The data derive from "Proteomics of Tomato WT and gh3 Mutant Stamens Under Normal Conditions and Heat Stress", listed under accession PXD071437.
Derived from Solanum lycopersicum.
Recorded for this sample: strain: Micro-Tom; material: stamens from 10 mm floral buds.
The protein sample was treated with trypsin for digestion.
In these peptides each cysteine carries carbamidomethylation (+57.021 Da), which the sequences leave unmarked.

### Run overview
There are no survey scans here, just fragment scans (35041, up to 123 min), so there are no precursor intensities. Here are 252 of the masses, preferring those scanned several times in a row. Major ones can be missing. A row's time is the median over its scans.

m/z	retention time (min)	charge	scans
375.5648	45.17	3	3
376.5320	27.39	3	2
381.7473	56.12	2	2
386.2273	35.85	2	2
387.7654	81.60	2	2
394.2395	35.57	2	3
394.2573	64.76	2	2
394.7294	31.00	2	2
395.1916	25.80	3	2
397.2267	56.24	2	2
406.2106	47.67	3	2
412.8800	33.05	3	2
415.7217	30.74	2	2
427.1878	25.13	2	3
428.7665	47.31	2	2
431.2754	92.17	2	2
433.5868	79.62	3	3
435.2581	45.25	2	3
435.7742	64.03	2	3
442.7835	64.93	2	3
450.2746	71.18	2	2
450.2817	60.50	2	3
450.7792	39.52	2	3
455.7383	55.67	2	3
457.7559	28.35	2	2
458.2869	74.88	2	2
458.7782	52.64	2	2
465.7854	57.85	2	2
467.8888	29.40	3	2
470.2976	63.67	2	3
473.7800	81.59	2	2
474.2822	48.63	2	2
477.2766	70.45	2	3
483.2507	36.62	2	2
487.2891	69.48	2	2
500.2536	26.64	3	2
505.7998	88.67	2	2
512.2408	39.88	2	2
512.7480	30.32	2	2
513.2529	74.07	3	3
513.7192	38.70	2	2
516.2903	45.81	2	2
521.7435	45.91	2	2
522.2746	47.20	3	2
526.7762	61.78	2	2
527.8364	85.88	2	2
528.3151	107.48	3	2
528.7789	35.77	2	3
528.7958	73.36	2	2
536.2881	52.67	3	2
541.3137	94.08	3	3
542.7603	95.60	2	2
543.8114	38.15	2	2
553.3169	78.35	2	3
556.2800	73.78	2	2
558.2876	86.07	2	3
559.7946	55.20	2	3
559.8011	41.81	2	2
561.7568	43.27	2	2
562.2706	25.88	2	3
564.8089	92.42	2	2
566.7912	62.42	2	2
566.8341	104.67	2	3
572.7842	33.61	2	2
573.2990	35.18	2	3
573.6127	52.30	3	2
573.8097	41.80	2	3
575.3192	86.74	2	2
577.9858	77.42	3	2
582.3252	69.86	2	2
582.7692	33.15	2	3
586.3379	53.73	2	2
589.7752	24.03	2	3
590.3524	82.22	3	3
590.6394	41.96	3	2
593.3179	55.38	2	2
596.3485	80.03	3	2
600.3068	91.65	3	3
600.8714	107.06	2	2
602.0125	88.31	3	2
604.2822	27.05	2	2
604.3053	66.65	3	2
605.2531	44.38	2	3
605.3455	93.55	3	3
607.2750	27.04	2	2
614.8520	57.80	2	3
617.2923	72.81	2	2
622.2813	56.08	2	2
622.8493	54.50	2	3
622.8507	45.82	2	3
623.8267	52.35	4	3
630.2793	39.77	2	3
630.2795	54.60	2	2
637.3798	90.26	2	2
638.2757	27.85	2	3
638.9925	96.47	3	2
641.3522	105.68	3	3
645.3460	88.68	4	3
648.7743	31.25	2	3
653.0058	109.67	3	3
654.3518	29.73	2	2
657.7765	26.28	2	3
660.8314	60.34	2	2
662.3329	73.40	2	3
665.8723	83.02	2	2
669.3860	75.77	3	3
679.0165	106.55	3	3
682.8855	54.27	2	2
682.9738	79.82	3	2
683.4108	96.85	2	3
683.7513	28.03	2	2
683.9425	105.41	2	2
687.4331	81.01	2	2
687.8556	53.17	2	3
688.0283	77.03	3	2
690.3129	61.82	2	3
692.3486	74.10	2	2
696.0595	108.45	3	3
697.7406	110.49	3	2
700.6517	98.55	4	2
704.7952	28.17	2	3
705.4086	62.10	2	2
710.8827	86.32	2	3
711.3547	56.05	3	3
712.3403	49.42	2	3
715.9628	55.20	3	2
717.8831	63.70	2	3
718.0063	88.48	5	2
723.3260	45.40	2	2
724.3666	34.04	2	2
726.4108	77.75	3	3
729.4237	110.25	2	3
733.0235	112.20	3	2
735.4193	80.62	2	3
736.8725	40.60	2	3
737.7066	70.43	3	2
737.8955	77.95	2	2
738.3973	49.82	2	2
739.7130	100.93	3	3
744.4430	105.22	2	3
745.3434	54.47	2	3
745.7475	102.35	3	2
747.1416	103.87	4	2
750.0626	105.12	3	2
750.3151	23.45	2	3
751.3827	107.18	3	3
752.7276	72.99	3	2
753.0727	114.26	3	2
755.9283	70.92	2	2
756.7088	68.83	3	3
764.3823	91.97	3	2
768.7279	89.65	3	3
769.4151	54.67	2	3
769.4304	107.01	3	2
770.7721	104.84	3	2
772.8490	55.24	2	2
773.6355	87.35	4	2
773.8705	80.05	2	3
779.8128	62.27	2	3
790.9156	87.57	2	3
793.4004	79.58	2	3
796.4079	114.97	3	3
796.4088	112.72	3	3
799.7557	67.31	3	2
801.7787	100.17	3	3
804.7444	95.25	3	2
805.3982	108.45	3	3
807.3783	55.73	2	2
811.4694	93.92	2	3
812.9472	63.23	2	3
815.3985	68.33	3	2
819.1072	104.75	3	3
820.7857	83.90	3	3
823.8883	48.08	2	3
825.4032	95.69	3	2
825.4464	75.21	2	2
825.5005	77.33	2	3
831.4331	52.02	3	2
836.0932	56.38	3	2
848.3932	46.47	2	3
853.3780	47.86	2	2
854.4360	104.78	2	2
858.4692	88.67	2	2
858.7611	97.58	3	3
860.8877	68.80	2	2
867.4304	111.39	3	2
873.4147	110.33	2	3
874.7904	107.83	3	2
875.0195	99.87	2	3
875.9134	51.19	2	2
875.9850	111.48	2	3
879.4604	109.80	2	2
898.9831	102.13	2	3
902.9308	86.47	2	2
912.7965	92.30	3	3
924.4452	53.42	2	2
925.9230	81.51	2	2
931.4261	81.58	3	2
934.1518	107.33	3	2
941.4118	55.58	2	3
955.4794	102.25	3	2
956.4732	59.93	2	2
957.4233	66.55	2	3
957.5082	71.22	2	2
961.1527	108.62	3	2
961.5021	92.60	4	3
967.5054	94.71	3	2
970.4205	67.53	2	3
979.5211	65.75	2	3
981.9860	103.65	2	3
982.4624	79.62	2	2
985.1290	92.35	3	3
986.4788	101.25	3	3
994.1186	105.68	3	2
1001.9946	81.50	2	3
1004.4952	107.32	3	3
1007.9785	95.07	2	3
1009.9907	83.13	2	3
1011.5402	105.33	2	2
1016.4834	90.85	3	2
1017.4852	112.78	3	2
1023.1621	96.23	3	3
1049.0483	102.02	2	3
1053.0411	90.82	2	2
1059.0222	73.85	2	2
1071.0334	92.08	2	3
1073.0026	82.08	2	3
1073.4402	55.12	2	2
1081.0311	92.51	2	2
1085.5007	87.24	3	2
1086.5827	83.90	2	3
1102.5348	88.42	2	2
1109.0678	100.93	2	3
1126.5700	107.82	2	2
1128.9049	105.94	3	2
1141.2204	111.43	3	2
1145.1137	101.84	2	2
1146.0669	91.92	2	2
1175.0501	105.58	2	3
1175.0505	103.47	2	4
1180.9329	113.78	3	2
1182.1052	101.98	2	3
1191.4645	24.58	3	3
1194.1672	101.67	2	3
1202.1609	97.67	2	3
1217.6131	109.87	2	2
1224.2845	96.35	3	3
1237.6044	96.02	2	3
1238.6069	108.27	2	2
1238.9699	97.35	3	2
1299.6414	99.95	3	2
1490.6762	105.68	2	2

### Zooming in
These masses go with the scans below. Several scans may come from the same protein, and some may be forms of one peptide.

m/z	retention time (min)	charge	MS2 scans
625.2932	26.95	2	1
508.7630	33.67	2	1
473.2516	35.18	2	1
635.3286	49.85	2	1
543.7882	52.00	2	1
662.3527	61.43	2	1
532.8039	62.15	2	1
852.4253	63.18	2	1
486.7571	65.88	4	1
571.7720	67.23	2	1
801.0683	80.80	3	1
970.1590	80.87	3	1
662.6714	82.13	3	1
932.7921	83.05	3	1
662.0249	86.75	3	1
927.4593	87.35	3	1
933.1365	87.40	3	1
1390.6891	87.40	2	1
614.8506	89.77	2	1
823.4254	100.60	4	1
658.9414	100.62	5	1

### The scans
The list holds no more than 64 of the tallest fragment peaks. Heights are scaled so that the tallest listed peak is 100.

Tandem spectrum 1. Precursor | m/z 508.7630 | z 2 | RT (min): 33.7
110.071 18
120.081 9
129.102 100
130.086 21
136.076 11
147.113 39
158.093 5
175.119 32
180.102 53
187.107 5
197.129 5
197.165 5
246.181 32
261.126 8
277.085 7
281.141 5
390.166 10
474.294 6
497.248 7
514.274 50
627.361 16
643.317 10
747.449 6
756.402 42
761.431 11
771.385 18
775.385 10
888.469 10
Call: LM[Oxidation]ELPNQR (very strong)
Protein: Exportin-1 (Xpo1, D1MAF2)
Fragment matches:
110.071 18 ?
120.081 9 ?
129.102 100 ?
130.086 21 ?
136.076 11 ?
147.113 39 ?
158.093 5 y1-NH3
175.119 32 y1
180.102 53 ?
187.107 5 ?
197.129 5 b2-CH4SO
197.165 5 ?
246.181 32 ?
261.126 8 b2
277.085 7 ?
281.141 5 ?
390.166 10 b3
474.294 6 ?
497.248 7 y4-NH3
514.274 50 y4
627.361 16 y5
643.317 10 ?
747.449 6 ?
756.402 42 y6
761.431 11 ?
771.385 18 ?
775.385 10 ?
888.469 10 ?

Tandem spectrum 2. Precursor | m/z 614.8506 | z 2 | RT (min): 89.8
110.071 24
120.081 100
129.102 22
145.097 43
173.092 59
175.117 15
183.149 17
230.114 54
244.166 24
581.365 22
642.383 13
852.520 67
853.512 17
Call: TAGFPLLDGLPK (strong)
Protein: Hexosyltransferase (LOC101254852, A0A3Q7IJ34)
Fragment matches:
110.071 24 ?
120.081 100 imm(F)
129.102 22 y1-H2O
145.097 43 a2
173.092 59 b2
175.117 15 ?
183.149 17 ?
230.114 54 b3
244.166 24 y2
581.365 22 ?
642.383 13 y6
852.520 67 y8
853.512 17 ?

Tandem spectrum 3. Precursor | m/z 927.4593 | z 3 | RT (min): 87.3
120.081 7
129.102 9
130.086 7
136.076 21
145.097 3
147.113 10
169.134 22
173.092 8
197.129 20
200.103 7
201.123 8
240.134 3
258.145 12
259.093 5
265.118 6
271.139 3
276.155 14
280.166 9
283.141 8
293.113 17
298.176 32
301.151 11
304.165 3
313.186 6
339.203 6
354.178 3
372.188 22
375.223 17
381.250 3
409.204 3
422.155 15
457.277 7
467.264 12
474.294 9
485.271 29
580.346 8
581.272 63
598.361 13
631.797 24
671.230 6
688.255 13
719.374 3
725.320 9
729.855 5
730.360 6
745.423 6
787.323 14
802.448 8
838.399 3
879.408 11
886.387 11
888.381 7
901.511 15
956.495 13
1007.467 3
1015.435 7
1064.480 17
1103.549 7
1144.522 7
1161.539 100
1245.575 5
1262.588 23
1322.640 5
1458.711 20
Call: TAQALIFGVYEEPVTPGQCNMVVEK (very strong)
Protein: Profilin-1 (PRO1, Q41344)
Fragment matches:
120.081 7 imm(F)
129.102 9 y1-H2O
130.086 7 y1-NH3
136.076 21 imm(Y)
145.097 3 a2
147.113 10 y1
169.134 22 int. PV-CO
173.092 8 b2
197.129 20 int. PV
200.103 7 int. AQ
201.123 8 int. VT
240.134 3 ?
258.145 12 y2-H2O
259.093 5 int. EE
265.118 6 int. YE-CO
271.139 3 int. AQA
276.155 14 y2
280.166 9 int. PVT-H2O
283.141 8 b3-H2O
293.113 17 int. YE
298.176 32 int. PVT
301.151 11 b3
304.165 3 int. FGV
313.186 6 int. QAL
339.203 6 ?
354.178 3 b4-H2O
372.188 22 b4
375.223 17 y3
381.250 3 ?
409.204 3 ?
422.155 15 int. YEE
457.277 7 a5
467.264 12 b5-H2O
474.294 9 y4
485.271 29 b5
580.346 8 b6-H2O
581.272 63 y10++
598.361 13 b6
631.797 24 y11++
671.230 6 ?
688.255 13 int. PGQCNM
719.374 3 y6
725.320 9 ?
729.855 5 y13++
730.360 6 y13++ isotope
745.423 6 b7
787.323 14 ?
802.448 8 b8
838.399 3 ?
879.408 11 y7
886.387 11 ?
888.381 7 ?
901.511 15 b9
956.495 13 ?
1007.467 3 y8
1015.435 7 ?
1064.480 17 y9
1103.549 7 ?
1144.522 7 y10-NH3
1161.539 100 y10
1245.575 5 y11-NH3
1262.588 23 y11
1322.640 5 ?
1458.711 20 y13

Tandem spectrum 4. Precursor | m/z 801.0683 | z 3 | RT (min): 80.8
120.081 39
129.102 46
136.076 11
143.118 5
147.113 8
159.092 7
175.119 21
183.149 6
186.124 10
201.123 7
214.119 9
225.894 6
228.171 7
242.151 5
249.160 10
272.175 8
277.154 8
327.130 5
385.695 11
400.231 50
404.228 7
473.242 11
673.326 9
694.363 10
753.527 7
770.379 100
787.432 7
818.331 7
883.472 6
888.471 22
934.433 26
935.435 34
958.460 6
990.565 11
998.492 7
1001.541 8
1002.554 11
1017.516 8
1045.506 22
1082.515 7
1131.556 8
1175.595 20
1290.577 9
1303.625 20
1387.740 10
Call: no peptide assigned

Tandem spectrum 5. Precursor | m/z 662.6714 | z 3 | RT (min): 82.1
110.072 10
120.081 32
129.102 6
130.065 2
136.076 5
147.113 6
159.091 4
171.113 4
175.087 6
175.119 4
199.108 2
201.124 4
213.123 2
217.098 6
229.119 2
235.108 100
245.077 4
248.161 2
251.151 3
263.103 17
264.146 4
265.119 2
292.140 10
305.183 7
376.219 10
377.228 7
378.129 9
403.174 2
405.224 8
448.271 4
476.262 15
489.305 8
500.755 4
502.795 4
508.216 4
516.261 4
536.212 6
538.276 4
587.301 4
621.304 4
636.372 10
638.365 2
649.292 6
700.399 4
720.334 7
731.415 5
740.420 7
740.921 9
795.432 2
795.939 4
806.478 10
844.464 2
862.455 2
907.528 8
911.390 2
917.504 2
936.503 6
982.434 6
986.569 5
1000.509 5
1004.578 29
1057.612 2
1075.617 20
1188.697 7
Call: DFDEPGHLAPTGLFLAGTK (very strong)
Protein: Profilin-1 (PRO1, Q41344)
Fragment matches:
110.072 10 imm(H)
120.081 32 imm(F)
129.102 6 y1-H2O
130.065 2 ?
136.076 5 ?
147.113 6 y1
159.091 4 ?
171.113 4 int. GL
175.087 6 ?
175.119 4 ?
199.108 2 int. PT
201.124 4 ?
213.123 2 ?
217.098 6 ?
229.119 2 ?
235.108 100 a2
245.077 4 int. DE
248.161 2 y2
251.151 3 int. HL
263.103 17 b2
264.146 4 ?
265.119 2 ?
292.140 10 int. PGH
305.183 7 y3
376.219 10 y4
377.228 7 ?
378.129 9 b3
403.174 2 ?
405.224 8 int. PGHL
448.271 4 ?
476.262 15 int. PGHLA
489.305 8 y5
500.755 4 ?
502.795 4 y10++
508.216 4 ?
516.261 4 ?
536.212 6 ?
538.276 4 ?
587.301 4 ?
621.304 4 ?
636.372 10 y6
638.365 2 ?
649.292 6 ?
700.399 4 ?
720.334 7 ?
731.415 5 y15-H2O++
740.420 7 y15++
740.921 9 y15++ isotope
795.432 2 ?
795.939 4 y16-H2O++
806.478 10 y8
844.464 2 ?
862.455 2 y17++
907.528 8 y9
911.390 2 b8
917.504 2 ?
936.503 6 ?
982.434 6 b9
986.569 5 y10-H2O
1000.509 5 ?
1004.578 29 y10
1057.612 2 y11-H2O
1075.617 20 y11
1188.697 7 y12

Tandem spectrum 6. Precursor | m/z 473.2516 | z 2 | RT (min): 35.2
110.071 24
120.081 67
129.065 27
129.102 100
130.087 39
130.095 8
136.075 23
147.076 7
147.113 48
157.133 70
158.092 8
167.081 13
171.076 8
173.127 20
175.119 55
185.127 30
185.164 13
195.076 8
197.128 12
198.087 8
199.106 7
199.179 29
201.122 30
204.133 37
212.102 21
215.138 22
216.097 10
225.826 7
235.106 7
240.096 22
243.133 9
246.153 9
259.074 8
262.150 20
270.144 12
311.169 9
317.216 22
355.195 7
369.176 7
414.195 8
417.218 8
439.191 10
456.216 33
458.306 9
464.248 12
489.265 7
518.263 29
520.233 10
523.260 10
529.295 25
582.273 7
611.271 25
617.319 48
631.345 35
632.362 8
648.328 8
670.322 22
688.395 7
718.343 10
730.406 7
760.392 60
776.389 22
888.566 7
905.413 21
Call: QSIGAGDLGK (strong)
Protein: Hexosyltransferase (LOC101254852, A0A3Q7IJ34)
Fragment matches:
110.071 24 ?
120.081 67 ?
129.065 27 ?
129.102 100 y1-H2O
130.087 39 y1-NH3
130.095 8 ?
136.075 23 ?
147.076 7 ?
147.113 48 y1
157.133 70 ?
158.092 8 ?
167.081 13 ?
171.076 8 ?
173.127 20 ?
175.119 55 ?
185.127 30 ?
185.164 13 ?
195.076 8 ?
197.128 12 ?
198.087 8 b2-H2O
199.106 7 ?
199.179 29 ?
201.122 30 ?
204.133 37 y2
212.102 21 ?
215.138 22 ?
216.097 10 b2
225.826 7 ?
235.106 7 ?
240.096 22 ?
243.133 9 ?
246.153 9 ?
259.074 8 ?
262.150 20 ?
270.144 12 ?
311.169 9 b3-H2O
317.216 22 y3
355.195 7 ?
369.176 7 b4-NH3
414.195 8 ?
417.218 8 ?
439.191 10 ?
456.216 33 ?
458.306 9 ?
464.248 12 precursor-H2O++
489.265 7 y5
518.263 29 ?
520.233 10 ?
523.260 10 ?
529.295 25 ?
582.273 7 ?
611.271 25 b7-H2O
617.319 48 y7
631.345 35 ?
632.362 8 ?
648.328 8 ?
670.322 22 ?
688.395 7 ?
718.343 10 ?
730.406 7 y8
760.392 60 ?
776.389 22 ?
888.566 7 ?
905.413 21 ?

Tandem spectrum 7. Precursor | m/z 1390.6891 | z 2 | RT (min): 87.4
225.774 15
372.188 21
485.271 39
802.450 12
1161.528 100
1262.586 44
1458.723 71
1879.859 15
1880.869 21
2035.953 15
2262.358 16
The same neutral mass as scan 3, in a different charge state and at about the same time. Recurring here: scan 3's b4, b5, b8, y10, y11 and y13.
Call: TAQALIFGVYEEPVTPGQCNMVVEK (strong)
Protein: Profilin-1 (PRO1, Q41344)
Fragment matches:
225.774 15 ?
372.188 21 b4
485.271 39 b5
802.450 12 b8
1161.528 100 y10
1262.586 44 y11
1458.723 71 y13
1879.859 15 y16
1880.869 21 y16 isotope
2035.953 15 y18
2262.358 16 ?

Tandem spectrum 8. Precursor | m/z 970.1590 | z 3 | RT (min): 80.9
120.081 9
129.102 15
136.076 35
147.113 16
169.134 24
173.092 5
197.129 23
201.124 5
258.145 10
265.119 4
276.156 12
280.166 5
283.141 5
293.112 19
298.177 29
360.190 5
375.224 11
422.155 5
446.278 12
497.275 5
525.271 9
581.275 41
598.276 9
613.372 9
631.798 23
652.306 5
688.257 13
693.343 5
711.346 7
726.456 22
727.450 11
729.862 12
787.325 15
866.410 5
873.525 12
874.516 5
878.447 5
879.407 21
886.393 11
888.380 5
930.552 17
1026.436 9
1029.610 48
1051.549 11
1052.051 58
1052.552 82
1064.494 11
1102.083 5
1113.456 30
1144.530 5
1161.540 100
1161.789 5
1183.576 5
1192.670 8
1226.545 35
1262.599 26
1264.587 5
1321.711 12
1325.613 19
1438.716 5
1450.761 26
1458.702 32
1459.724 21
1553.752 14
Relative to scan 7, the neutral mass is about 128.09 Da heavier. Shared peaks include that scan's y10, y11 and y13. Shifted by that mass: scan 7's b5 to 613.37 (b6 here), b8 to 930.55 (b9 here).
Call: KTAQALIFGVYEEPVTPGQCNMVVEK (very strong)
Protein: Profilin-1 (PRO1, Q41344)
Fragment matches:
120.081 9 imm(F)
129.102 15 y1-H2O
136.076 35 imm(Y)
147.113 16 y1
169.134 24 int. PV-CO
173.092 5 int. TA
197.129 23 int. PV
201.124 5 int. VT
258.145 10 y2-H2O
265.119 4 int. YE-CO
276.156 12 y2
280.166 5 ?
283.141 5 int. PGQ
293.112 19 int. YE
298.177 29 b6-H2O++
360.190 5 y6++
375.224 11 y3
422.155 5 int. YEE
446.278 12 ?
497.275 5 ?
525.271 9 ?
581.275 41 y10++
598.276 9 ?
613.372 9 b6
631.798 23 y11++
652.306 5 ?
688.257 13 int. PGQCNM
693.343 5 ?
711.346 7 ?
726.456 22 b7
727.450 11 ?
729.862 12 y13++
787.325 15 ?
866.410 5 ?
873.525 12 b8
874.516 5 ?
878.447 5 ?
879.407 21 y7
886.393 11 ?
888.380 5 ?
930.552 17 b9
1026.436 9 ?
1029.610 48 b10
1051.549 11 ?
1052.051 58 ?
1052.552 82 ?
1064.494 11 y9
1102.083 5 ?
1113.456 30 ?
1144.530 5 y10-NH3
1161.540 100 y10
1161.789 5 ?
1183.576 5 ?
1192.670 8 b11
1226.545 35 ?
1262.599 26 y11
1264.587 5 ?
1321.711 12 b12
1325.613 19 ?
1438.716 5 ?
1450.761 26 b13
1458.702 32 y13
1459.724 21 ?
1553.752 14 ?

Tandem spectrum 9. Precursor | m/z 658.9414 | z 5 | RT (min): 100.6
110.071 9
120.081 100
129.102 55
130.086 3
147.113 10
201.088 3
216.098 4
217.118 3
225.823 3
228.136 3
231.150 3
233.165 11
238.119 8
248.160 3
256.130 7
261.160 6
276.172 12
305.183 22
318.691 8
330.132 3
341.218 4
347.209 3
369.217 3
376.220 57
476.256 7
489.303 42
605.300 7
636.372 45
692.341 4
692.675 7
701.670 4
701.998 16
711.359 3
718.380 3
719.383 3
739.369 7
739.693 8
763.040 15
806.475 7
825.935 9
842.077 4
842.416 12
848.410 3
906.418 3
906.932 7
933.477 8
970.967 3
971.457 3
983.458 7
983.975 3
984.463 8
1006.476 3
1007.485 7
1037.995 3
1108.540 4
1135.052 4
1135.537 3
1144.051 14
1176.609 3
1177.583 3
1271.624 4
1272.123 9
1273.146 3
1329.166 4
Against scan 5, this peptide measures about 1304.68 Da heavier. The peaks in common include scan 5's y1, y2, y3, y4, y5, y6 and y8.
Call: FKAEEITNIMKDFDEPGHLAPTGLFLAGTK (very strong)
Protein: Profilin-1 (PRO1, Q41344)
Fragment matches:
110.071 9 imm(H)
120.081 100 imm(F)
129.102 55 y1-H2O
130.086 3 y1-NH3
147.113 10 y1
201.088 3 int. AE
216.098 4 int. TN
217.118 3 ?
225.823 3 ?
228.136 3 int. NI
231.150 3 ?
233.165 11 int. LF-CO
238.119 8 int. PTG-H2O
248.160 3 y2
256.130 7 int. PTG
261.160 6 int. LF
276.172 12 b2
305.183 22 y3
318.691 8 y6++
330.132 3 int. AEE
341.218 4 ?
347.209 3 b3
369.217 3 int. PTGL
376.220 57 y4
476.256 7 b4
489.303 42 y5
605.300 7 b5
636.372 45 y6
692.341 4 ?
692.675 7 ?
701.670 4 b18+++
701.998 16 ?
711.359 3 ?
718.380 3 b6
719.383 3 ?
739.369 7 b19+++
739.693 8 ?
763.040 15 b20+++
806.475 7 y8
825.935 9 ?
842.077 4 ?
842.416 12 ?
848.410 3 ?
906.418 3 b15++
906.932 7 ?
933.477 8 b8
970.967 3 ?
971.457 3 ?
983.458 7 b17++
983.975 3 ?
984.463 8 ?
1006.476 3 ?
1007.485 7 ?
1037.995 3 ?
1108.540 4 b19++
1135.052 4 b20-H2O++
1135.537 3 b20-NH3++
1144.051 14 b20++
1176.609 3 ?
1177.583 3 b10
1271.624 4 b23++
1272.123 9 b23++ isotope
1273.146 3 ?
1329.166 4 ?

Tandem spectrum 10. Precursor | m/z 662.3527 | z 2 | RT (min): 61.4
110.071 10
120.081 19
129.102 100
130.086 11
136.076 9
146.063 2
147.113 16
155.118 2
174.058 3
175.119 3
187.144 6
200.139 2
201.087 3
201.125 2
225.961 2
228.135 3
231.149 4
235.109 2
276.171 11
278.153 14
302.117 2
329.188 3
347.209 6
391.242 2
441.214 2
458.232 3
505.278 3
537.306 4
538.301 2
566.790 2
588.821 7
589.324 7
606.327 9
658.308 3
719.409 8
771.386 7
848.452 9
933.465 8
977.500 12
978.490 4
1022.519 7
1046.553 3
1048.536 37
Against scan 9, this peptide measures about 1966.98 Da lighter. Recurring here: that scan's b2, b3, b8 and y1.
Call: FKAEEITNIMK (very strong)
Protein: Profilin-1 (PRO1, Q41344)
Fragment matches:
110.071 10 ?
120.081 19 imm(F)
129.102 100 y1-H2O
130.086 11 y1-NH3
136.076 9 ?
146.063 2 ?
147.113 16 y1
155.118 2 ?
174.058 3 ?
175.119 3 ?
187.144 6 ?
200.139 2 int. KA
201.087 3 int. AE
201.125 2 ?
225.961 2 ?
228.135 3 int. NI
231.149 4 ?
235.109 2 ?
276.171 11 b2
278.153 14 y2
302.117 2 ?
329.188 3 ?
347.209 6 b3
391.242 2 y3
441.214 2 ?
458.232 3 b4-H2O
505.278 3 y4
537.306 4 ?
538.301 2 ?
566.790 2 ?
588.821 7 y10++
589.324 7 y10++ isotope
606.327 9 y5
658.308 3 ?
719.409 8 y6
771.386 7 ?
848.452 9 y7
933.465 8 b8
977.500 12 y8
978.490 4 ?
1022.519 7 ?
1046.553 3 b9
1048.536 37 y9

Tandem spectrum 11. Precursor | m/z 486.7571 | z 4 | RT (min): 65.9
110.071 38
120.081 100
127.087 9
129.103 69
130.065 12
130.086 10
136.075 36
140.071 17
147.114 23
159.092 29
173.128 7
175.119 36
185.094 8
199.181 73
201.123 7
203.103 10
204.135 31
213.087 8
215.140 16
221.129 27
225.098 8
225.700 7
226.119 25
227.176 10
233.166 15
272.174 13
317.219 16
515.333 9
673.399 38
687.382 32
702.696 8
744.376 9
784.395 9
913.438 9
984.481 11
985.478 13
Call: LIETFLDKAEDQSHIGK (very strong)
Protein: Exportin-1 (Xpo1, D1MAF2)
Fragment matches:
110.071 38 imm(H)
120.081 100 imm(F)
127.087 9 ?
129.103 69 y1-H2O
130.065 12 ?
130.086 10 y1-NH3
136.075 36 ?
140.071 17 ?
147.114 23 y1
159.092 29 ?
173.128 7 ?
175.119 36 ?
185.094 8 ?
199.181 73 a2
201.123 7 ?
203.103 10 ?
204.135 31 y2
213.087 8 ?
215.140 16 ?
221.129 27 ?
225.098 8 int. SH
225.700 7 ?
226.119 25 ?
227.176 10 b2
233.166 15 ?
272.174 13 ?
317.219 16 y3
515.333 9 ?
673.399 38 ?
687.382 32 ?
702.696 8 ?
744.376 9 y13++
784.395 9 y7
913.438 9 y8
984.481 11 y9
985.478 13 y9 isotope

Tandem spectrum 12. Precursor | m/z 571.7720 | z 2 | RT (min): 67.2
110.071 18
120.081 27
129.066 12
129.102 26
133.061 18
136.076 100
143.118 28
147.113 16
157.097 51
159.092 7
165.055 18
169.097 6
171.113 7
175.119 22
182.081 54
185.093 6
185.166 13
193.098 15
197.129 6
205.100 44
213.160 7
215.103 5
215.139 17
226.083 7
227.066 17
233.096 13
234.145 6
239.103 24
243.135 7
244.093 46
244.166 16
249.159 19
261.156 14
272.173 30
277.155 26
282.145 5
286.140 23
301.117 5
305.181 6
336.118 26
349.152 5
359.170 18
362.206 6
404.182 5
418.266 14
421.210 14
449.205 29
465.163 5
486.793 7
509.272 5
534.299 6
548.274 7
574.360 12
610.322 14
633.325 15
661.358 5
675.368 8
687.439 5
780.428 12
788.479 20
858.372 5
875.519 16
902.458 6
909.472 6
Call: IGDYLVDQGY (very strong)
Protein: Profilin-1 (PRO1, Q41344)
Fragment matches:
110.071 18 ?
120.081 27 ?
129.066 12 ?
129.102 26 ?
133.061 18 ?
136.076 100 imm(Y)
143.118 28 a2
147.113 16 ?
157.097 51 ?
159.092 7 ?
165.055 18 ?
169.097 6 ?
171.113 7 b2
175.119 22 ?
182.081 54 y1
185.093 6 ?
185.166 13 ?
193.098 15 ?
197.129 6 ?
205.100 44 ?
213.160 7 ?
215.103 5 ?
215.139 17 ?
226.083 7 ?
227.066 17 ?
233.096 13 ?
234.145 6 ?
239.103 24 y2
243.135 7 ?
244.093 46 ?
244.166 16 ?
249.159 19 ?
261.156 14 ?
272.173 30 ?
277.155 26 ?
282.145 5 ?
286.140 23 b3
301.117 5 int. DQG
305.181 6 ?
336.118 26 int. GDY
349.152 5 y3-H2O
359.170 18 ?
362.206 6 ?
404.182 5 ?
418.266 14 ?
421.210 14 a4
449.205 29 b4
465.163 5 y4-NH3
486.793 7 ?
509.272 5 ?
534.299 6 ?
548.274 7 ?
574.360 12 ?
610.322 14 ?
633.325 15 ?
661.358 5 b6
675.368 8 ?
687.439 5 ?
780.428 12 ?
788.479 20 ?
858.372 5 ?
875.519 16 ?
902.458 6 ?
909.472 6 ?

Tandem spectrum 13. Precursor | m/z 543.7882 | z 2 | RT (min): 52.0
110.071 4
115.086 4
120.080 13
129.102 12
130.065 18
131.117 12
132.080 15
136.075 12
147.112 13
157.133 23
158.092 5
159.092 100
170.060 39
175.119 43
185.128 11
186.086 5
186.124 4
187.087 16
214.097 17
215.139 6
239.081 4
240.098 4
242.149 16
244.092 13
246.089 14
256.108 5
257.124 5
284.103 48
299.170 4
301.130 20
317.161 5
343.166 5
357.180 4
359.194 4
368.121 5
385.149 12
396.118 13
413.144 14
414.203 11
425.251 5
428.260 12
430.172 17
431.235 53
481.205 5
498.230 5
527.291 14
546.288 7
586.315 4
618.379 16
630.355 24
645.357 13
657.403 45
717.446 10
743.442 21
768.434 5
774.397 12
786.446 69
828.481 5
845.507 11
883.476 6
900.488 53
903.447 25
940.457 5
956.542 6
Call: WNEIIGQAR (very strong)
Protein: Exportin-1 (Xpo1, D1MAF2)
Fragment matches:
110.071 4 ?
115.086 4 ?
120.080 13 ?
129.102 12 ?
130.065 18 ?
131.117 12 ?
132.080 15 ?
136.075 12 ?
147.112 13 ?
157.133 23 ?
158.092 5 y1-NH3
159.092 100 imm(W)
170.060 39 ?
175.119 43 y1
185.128 11 ?
186.086 5 int. GQ
186.124 4 ?
187.087 16 ?
214.097 17 ?
215.139 6 ?
239.081 4 ?
240.098 4 ?
242.149 16 ?
244.092 13 int. NE
246.089 14 ?
256.108 5 ?
257.124 5 int. GQA
284.103 48 b2-NH3
299.170 4 int. IGQ
301.130 20 b2
317.161 5 ?
343.166 5 ?
357.180 4 ?
359.194 4 ?
368.121 5 ?
385.149 12 ?
396.118 13 ?
413.144 14 b3-NH3
414.203 11 ?
425.251 5 ?
428.260 12 ?
430.172 17 b3
431.235 53 y4
481.205 5 ?
498.230 5 ?
527.291 14 y5-NH3
546.288 7 ?
586.315 4 ?
618.379 16 ?
630.355 24 ?
645.357 13 ?
657.403 45 y6
717.446 10 ?
743.442 21 ?
768.434 5 y7-H2O
774.397 12 ?
786.446 69 y7
828.481 5 ?
845.507 11 ?
883.476 6 ?
900.488 53 y8
903.447 25 ?
940.457 5 ?
956.542 6 ?

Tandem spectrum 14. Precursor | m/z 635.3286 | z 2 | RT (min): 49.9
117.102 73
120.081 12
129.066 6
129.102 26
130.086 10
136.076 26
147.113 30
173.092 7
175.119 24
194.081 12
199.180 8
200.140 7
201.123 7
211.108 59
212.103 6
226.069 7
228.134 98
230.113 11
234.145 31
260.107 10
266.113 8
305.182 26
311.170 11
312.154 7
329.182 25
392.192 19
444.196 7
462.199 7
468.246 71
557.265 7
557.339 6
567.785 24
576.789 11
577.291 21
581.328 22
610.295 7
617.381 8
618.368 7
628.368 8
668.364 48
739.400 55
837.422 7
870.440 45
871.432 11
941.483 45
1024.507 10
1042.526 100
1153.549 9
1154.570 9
Call: VQTAMASIYASK (very strong)
Protein: Nascent polypeptide-associated complex subunit alpha-like UBA domain-containing protein (LOC101268083, A0A3Q7JER0)
Fragment matches:
117.102 73 ?
120.081 12 ?
129.066 6 ?
129.102 26 y1-H2O
130.086 10 y1-NH3
136.076 26 imm(Y)
147.113 30 y1
173.092 7 int. TA
175.119 24 ?
194.081 12 ?
199.180 8 ?
200.140 7 a2
201.123 7 int. SI
211.108 59 b2-NH3
212.103 6 int. QT-H2O
226.069 7 ?
228.134 98 b2
230.113 11 int. QT
234.145 31 y2
260.107 10 ?
266.113 8 ?
305.182 26 y3
311.170 11 b3-H2O
312.154 7 b3-NH3
329.182 25 b3
392.192 19 ?
444.196 7 ?
462.199 7 ?
468.246 71 y4
557.265 7 ?
557.339 6 ?
567.785 24 ?
576.789 11 y11-H2O++
577.291 21 ?
581.328 22 y5
610.295 7 ?
617.381 8 ?
618.368 7 ?
628.368 8 ?
668.364 48 y6
739.400 55 y7
837.422 7 ?
870.440 45 y8
871.432 11 ?
941.483 45 y9
1024.507 10 y10-H2O
1042.526 100 y10
1153.549 9 y11-NH3
1154.570 9 ?

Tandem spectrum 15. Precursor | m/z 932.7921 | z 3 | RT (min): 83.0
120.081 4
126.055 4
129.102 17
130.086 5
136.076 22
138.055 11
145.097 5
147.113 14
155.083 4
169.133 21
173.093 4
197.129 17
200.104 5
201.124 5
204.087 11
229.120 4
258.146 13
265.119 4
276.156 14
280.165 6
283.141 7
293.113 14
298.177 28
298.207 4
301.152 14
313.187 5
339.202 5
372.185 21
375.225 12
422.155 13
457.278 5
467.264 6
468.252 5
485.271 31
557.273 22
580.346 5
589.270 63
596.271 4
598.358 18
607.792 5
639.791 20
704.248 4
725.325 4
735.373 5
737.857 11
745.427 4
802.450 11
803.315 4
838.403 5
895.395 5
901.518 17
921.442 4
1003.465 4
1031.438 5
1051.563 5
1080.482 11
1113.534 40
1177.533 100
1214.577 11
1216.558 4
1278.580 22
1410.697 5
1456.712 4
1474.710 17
Compared with scan 7, the neutral mass is about 15.99 Da heavier. Shared peaks include scan 7's b4, b5 and b8. Moved by the same mass: scan 7's y10 to 1177.53, y11 to 1278.58, y13 to 1474.71.
Call: TAQALIFGVYEEPVTPGQCNM[Oxidation]VVEK (very strong)
Protein: Profilin-1 (PRO1, Q41344)
Fragment matches:
120.081 4 imm(F)
126.055 4 ?
129.102 17 y1-H2O
130.086 5 y1-NH3
136.076 22 imm(Y)
138.055 11 ?
145.097 5 a2
147.113 14 y1
155.083 4 b2-H2O
169.133 21 int. PV-CO
173.093 4 b2
197.129 17 int. PV
200.104 5 int. AQ
201.124 5 int. VT
204.087 11 ?
229.120 4 int. VE
258.146 13 y2-H2O
265.119 4 int. YE-CO
276.156 14 y2
280.165 6 int. PVT-H2O
283.141 7 b3-H2O
293.113 14 int. YE
298.177 28 int. PVT
298.207 4 ?
301.152 14 b3
313.187 5 int. QAL
339.202 5 ?
372.185 21 b4
375.225 12 y3
422.155 13 int. YEE
457.278 5 a5
467.264 6 b5-H2O
468.252 5 b5-NH3
485.271 31 b5
557.273 22 y10-CH4SO++
580.346 5 b6-H2O
589.270 63 y10++
596.271 4 ?
598.358 18 b6
607.792 5 y11-CH4SO++
639.791 20 y11++
704.248 4 int. PGQCNM[Oxidation]
725.325 4 ?
735.373 5 y6
737.857 11 y13++
745.427 4 b7
802.450 11 b8
803.315 4 ?
838.403 5 ?
895.395 5 y7
901.518 17 b9
921.442 4 ?
1003.465 4 ?
1031.438 5 ?
1051.563 5 ?
1080.482 11 y9
1113.534 40 y10-CH4SO
1177.533 100 y10
1214.577 11 ?
1216.558 4 ?
1278.580 22 y11
1410.697 5 y13-CH4SO
1456.712 4 y13-H2O
1474.710 17 y13

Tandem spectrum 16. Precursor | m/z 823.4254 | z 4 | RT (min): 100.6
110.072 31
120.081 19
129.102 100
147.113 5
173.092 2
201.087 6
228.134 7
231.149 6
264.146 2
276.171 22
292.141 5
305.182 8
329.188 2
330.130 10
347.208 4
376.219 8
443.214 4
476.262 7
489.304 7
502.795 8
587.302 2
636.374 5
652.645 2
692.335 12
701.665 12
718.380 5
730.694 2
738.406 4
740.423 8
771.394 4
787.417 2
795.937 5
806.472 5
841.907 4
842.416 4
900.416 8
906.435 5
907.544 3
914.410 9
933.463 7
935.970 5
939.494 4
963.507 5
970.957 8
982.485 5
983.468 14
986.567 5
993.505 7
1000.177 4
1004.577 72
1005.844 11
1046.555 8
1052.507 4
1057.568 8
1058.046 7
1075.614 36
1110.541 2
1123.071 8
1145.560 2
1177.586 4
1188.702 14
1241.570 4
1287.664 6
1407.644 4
Same neutral mass as scan 9, in a different charge state and at about the same time. Recurring here: scan 9's b17++, b18+++, y1, y3, y4, y5, y6 and y8.
Call: FKAEEITNIMKDFDEPGHLAPTGLFLAGTK (very strong)
Protein: Profilin-1 (PRO1, Q41344)
Fragment matches:
110.072 31 imm(H)
120.081 19 imm(F)
129.102 100 y1-H2O
147.113 5 y1
173.092 2 int. AE-CO
201.087 6 int. AE
228.134 7 int. NI
231.149 6 ?
264.146 2 ?
276.171 22 b2
292.141 5 int. PGH
305.182 8 y3
329.188 2 ?
330.130 10 int. AEE
347.208 4 b3
376.219 8 y4
443.214 4 int. AEEI
476.262 7 int. PGHLA
489.304 7 y5
502.795 8 y10++
587.302 2 ?
636.374 5 y6
652.645 2 ?
692.335 12 ?
701.665 12 b18+++
718.380 5 b6
730.694 2 ?
738.406 4 ?
740.423 8 y15++
771.394 4 ?
787.417 2 ?
795.937 5 y16-H2O++
806.472 5 y8
841.907 4 b14++
842.416 4 b14++ isotope
900.416 8 ?
906.435 5 b15++
907.544 3 ?
914.410 9 ?
933.463 7 b8
935.970 5 ?
939.494 4 ?
963.507 5 ?
970.957 8 ?
982.485 5 ?
983.468 14 b17++
986.567 5 y10-H2O
993.505 7 y19++
1000.177 4 ?
1004.577 72 y10
1005.844 11 y28+++
1046.555 8 b9
1052.507 4 ?
1057.568 8 ?
1058.046 7 ?
1075.614 36 y11
1110.541 2 ?
1123.071 8 y21++
1145.560 2 ?
1177.586 4 b10
1188.702 14 y12
1241.570 4 ?
1287.664 6 b11-H2O
1407.644 4 ?

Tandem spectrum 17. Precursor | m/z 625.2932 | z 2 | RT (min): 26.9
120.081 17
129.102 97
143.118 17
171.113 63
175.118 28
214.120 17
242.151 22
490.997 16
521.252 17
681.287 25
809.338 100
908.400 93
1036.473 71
Call: VNGAVQCCSVR (very strong)
Protein: Hexosyltransferase (LOC101254852, A0A3Q7IJ34)
Fragment matches:
120.081 17 ?
129.102 97 ?
143.118 17 int. AV-CO
171.113 63 int. AV
175.118 28 y1
214.120 17 b2
242.151 22 ?
490.997 16 ?
521.252 17 y4
681.287 25 y5
809.338 100 y6
908.400 93 y7
1036.473 71 y9

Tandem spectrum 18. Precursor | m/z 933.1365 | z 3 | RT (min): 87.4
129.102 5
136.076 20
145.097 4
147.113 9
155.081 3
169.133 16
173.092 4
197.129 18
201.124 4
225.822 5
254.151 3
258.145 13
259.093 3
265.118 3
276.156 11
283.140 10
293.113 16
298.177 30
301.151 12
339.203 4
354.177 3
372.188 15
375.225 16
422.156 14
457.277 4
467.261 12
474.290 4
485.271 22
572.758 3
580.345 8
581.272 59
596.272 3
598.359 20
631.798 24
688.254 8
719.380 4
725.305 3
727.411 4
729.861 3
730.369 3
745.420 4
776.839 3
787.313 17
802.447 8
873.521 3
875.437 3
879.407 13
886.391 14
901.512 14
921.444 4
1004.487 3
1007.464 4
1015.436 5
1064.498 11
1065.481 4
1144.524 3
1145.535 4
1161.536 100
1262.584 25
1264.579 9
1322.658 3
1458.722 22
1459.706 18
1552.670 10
Call: TAQALIFGVYEEP[Oxidation]VTPGQCNMVVEK isolated at M+1 (strong)
Protein: Profilin-1 (PRO1, Q41344)
Fragment matches:
129.102 5 y1-H2O
136.076 20 imm(Y)
145.097 4 a2
147.113 9 y1
155.081 3 b2-H2O
169.133 16 ?
173.092 4 b2
197.129 18 ?
201.124 4 int. VT
225.822 5 ?
254.151 3 ?
258.145 13 y2-H2O
259.093 3 int. EE
265.118 3 int. YE-CO
276.156 11 y2
283.140 10 b3-H2O
293.113 16 int. YE
298.177 30 int. VTP
301.151 12 b3
339.203 4 ?
354.177 3 b4-H2O
372.188 15 b4
375.225 16 y3
422.156 14 int. YEE
457.277 4 a5
467.261 12 b5-H2O
474.290 4 y4
485.271 22 b5
572.758 3 y10-NH3++
580.345 8 b6-H2O
581.272 59 y10++
596.272 3 ?
598.359 20 b6
631.798 24 y11++
688.254 8 int. PGQCNM
719.380 4 y6
725.305 3 ?
727.411 4 b7-H2O
729.861 3 ?
730.369 3 ?
745.420 4 b7
776.839 3 ?
787.313 17 ?
802.447 8 b8
873.521 3 a9
875.437 3 ?
879.407 13 y7
886.391 14 ?
901.512 14 b9
921.444 4 ?
1004.487 3 ?
1007.464 4 y8
1015.436 5 ?
1064.498 11 y9
1065.481 4 ?
1144.524 3 y10-NH3
1145.535 4 y10-NH3 isotope
1161.536 100 y10
1262.584 25 y11
1264.579 9 ?
1322.658 3 b12
1458.722 22 ?
1459.706 18 ?
1552.670 10 ?

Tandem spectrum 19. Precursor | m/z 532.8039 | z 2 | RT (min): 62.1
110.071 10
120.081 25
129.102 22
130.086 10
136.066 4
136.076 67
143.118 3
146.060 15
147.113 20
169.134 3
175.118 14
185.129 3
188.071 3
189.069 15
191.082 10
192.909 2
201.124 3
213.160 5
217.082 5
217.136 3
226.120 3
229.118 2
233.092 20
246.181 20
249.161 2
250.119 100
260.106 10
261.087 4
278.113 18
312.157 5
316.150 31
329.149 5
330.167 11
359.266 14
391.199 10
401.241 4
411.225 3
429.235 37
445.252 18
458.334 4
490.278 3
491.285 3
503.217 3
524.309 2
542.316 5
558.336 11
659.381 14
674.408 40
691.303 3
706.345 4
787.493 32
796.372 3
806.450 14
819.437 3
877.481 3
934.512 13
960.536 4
Call: NYISEVIVK (very strong)
Protein: Exportin-1 (Xpo1, D1MAF2)
Fragment matches:
110.071 10 ?
120.081 25 ?
129.102 22 y1-H2O
130.086 10 y1-NH3
136.066 4 ?
136.076 67 imm(Y)
143.118 3 ?
146.060 15 ?
147.113 20 y1
169.134 3 ?
175.118 14 ?
185.129 3 ?
188.071 3 ?
189.069 15 ?
191.082 10 ?
192.909 2 ?
201.124 3 int. IS
213.160 5 int. VI
217.082 5 int. SE
217.136 3 ?
226.120 3 ?
229.118 2 int. EV
233.092 20 ?
246.181 20 y2
249.161 2 ?
250.119 100 a2
260.106 10 b2-H2O
261.087 4 b2-NH3
278.113 18 b2
312.157 5 int. ISE-H2O
316.150 31 int. SEV
329.149 5 ?
330.167 11 int. ISE
359.266 14 y3
391.199 10 b3
401.241 4 ?
411.225 3 ?
429.235 37 int. ISEV
445.252 18 ?
458.334 4 y4
490.278 3 ?
491.285 3 ?
503.217 3 ?
524.309 2 ?
542.316 5 ?
558.336 11 ?
659.381 14 ?
674.408 40 y6
691.303 3 ?
706.345 4 b6
787.493 32 y7
796.372 3 ?
806.450 14 ?
819.437 3 ?
877.481 3 ?
934.512 13 ?
960.536 4 ?
Another precursor seems to contribute: MGAFTLGVNR/2 at m/z 533.28, with y1 = 175.12; b2 = 189.07; y4 = 445.25; y5 = 558.34; y6 = 659.38; y7 = 806.45; y9 = 934.51

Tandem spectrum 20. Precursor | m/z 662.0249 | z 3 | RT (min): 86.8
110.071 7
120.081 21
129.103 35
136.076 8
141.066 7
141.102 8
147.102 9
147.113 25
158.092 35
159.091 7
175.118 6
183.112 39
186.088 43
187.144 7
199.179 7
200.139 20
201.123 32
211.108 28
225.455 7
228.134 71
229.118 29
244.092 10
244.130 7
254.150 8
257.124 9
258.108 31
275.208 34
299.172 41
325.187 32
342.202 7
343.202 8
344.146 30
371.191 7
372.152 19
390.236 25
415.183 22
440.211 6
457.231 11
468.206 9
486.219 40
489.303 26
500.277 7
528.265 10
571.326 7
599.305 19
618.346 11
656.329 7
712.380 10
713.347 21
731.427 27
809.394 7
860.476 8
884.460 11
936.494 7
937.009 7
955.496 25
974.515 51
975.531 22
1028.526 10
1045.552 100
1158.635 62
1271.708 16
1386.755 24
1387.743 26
Call: INAADIDIIANELEVDKK (very strong)
Protein: Nascent polypeptide-associated complex subunit alpha-like UBA domain-containing protein (LOC101268083, A0A3Q7JER0)
Fragment matches:
110.071 7 ?
120.081 21 ?
129.103 35 y1-H2O
136.076 8 ?
141.066 7 ?
141.102 8 ?
147.102 9 ?
147.113 25 y1
158.092 35 int. NA-CO
159.091 7 ?
175.118 6 ?
183.112 39 ?
186.088 43 int. NA
187.144 7 ?
199.179 7 ?
200.139 20 a2
201.123 32 int. DI-CO
211.108 28 b2-NH3
225.455 7 ?
228.134 71 b2
229.118 29 int. DI
244.092 10 int. NE
244.130 7 int. DK
254.150 8 ?
257.124 9 int. NAA
258.108 31 int. AAD
275.208 34 y2
299.172 41 b3
325.187 32 ?
342.202 7 int. IDI
343.202 8 ?
344.146 30 int. DID
371.191 7 int. AADI
372.152 19 int. NAAD
390.236 25 y3
415.183 22 int. ADID
440.211 6 ?
457.231 11 int. DIDI
468.206 9 b5-NH3
486.219 40 int. NELE
489.303 26 y4
500.277 7 ?
528.265 10 ?
571.326 7 ?
599.305 19 ?
618.346 11 y5
656.329 7 ?
712.380 10 ?
713.347 21 b7
731.427 27 y6
809.394 7 ?
860.476 8 y7
884.460 11 ?
936.494 7 ?
937.009 7 ?
955.496 25 ?
974.515 51 y8
975.531 22 ?
1028.526 10 y9-NH3
1045.552 100 y9
1158.635 62 y10
1271.708 16 ?
1386.755 24 y12
1387.743 26 ?

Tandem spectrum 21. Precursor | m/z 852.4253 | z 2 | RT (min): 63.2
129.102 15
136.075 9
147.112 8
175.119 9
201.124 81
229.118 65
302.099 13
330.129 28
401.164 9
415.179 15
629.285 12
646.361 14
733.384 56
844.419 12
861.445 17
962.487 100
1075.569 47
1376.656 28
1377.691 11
Call: DIVDDALTQSAQNSVK (very strong)
Protein: acetate--CoA ligase (A0A3Q7I2I7)
Fragment matches:
129.102 15 y1-H2O
136.075 9 ?
147.112 8 y1
175.119 9 ?
201.124 81 a2
229.118 65 b2
302.099 13 int. DDA
330.129 28 int. VDD
401.164 9 int. VDDA
415.179 15 int. DDAL
629.285 12 b6
646.361 14 y6
733.384 56 y7
844.419 12 y8-NH3
861.445 17 y8
962.487 100 y9
1075.569 47 y10
1376.656 28 y13
1377.691 11 ?

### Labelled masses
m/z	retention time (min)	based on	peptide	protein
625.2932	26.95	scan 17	VNGAVQCCSVR	Hexosyltransferase (A0A3Q7IJ34)
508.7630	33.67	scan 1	LM[Oxidation]ELPNQR	Xpo1
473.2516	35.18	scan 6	QSIGAGDLGK	Hexosyltransferase (A0A3Q7IJ34)
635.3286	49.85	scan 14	VQTAMASIYASK	Nascent polypeptide-associated complex subunit alpha-like UBA domain-containing protein (A0A3Q7JER0)
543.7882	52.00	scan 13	WNEIIGQAR	Xpo1
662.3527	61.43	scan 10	FKAEEITNIMK	PRO1
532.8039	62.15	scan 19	NYISEVIVK	Xpo1
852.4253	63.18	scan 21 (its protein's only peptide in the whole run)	DIVDDALTQSAQNSVK	acetate--CoA ligase (A0A3Q7I2I7) (rests on one peptide)
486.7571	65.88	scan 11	LIETFLDKAEDQSHIGK	Xpo1
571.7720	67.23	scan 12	IGDYLVDQGY	PRO1
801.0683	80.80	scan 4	not assigned	-
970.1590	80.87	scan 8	KTAQALIFGVYEEPVTPGQCNMVVEK	PRO1
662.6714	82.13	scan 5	DFDEPGHLAPTGLFLAGTK	PRO1
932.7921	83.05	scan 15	TAQALIFGVYEEPVTPGQCNM[Oxidation]VVEK	PRO1
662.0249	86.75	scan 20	INAADIDIIANELEVDKK	Nascent polypeptide-associated complex subunit alpha-like UBA domain-containing protein (A0A3Q7JER0)
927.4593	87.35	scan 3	TAQALIFGVYEEPVTPGQCNMVVEK	PRO1
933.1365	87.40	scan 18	TAQALIFGVYEEP[Oxidation]VTPGQCNMVVEK isolated at M+1	PRO1
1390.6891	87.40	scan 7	TAQALIFGVYEEPVTPGQCNMVVEK	PRO1
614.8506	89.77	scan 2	TAGFPLLDGLPK	Hexosyltransferase (A0A3Q7IJ34)
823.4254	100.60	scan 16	FKAEEITNIMKDFDEPGHLAPTGLFLAGTK	PRO1
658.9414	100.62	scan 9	FKAEEITNIMKDFDEPGHLAPTGLFLAGTK	PRO1

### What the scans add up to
- Scans 1, 11, 13 and 19: 4 peptides of Exportin-1 (Xpo1, D1MAF2). These scans cover residues 95-103, 662-678 and 763-779 of its 1075 residues.
- Scans 2, 6 and 17: 3 peptides of Hexosyltransferase (LOC101254852, A0A3Q7IJ34). These scans cover residues 109-120, 198-207 and 550-560 of its 694 residues.
- Scans 3, 5, 7, 8, 9, 10, 12, 15, 16 and 18: 6 peptides of Profilin-1 (PRO1, Q41344). These scans cover residues 44-73 and 98-133 of its 133 residues.
- Scans 14 and 20: 2 peptides of Nascent polypeptide-associated complex subunit alpha-like UBA domain-containing protein (LOC101268083, A0A3Q7JER0). These scans cover residues 41-52 and 71-88 of its 110 residues.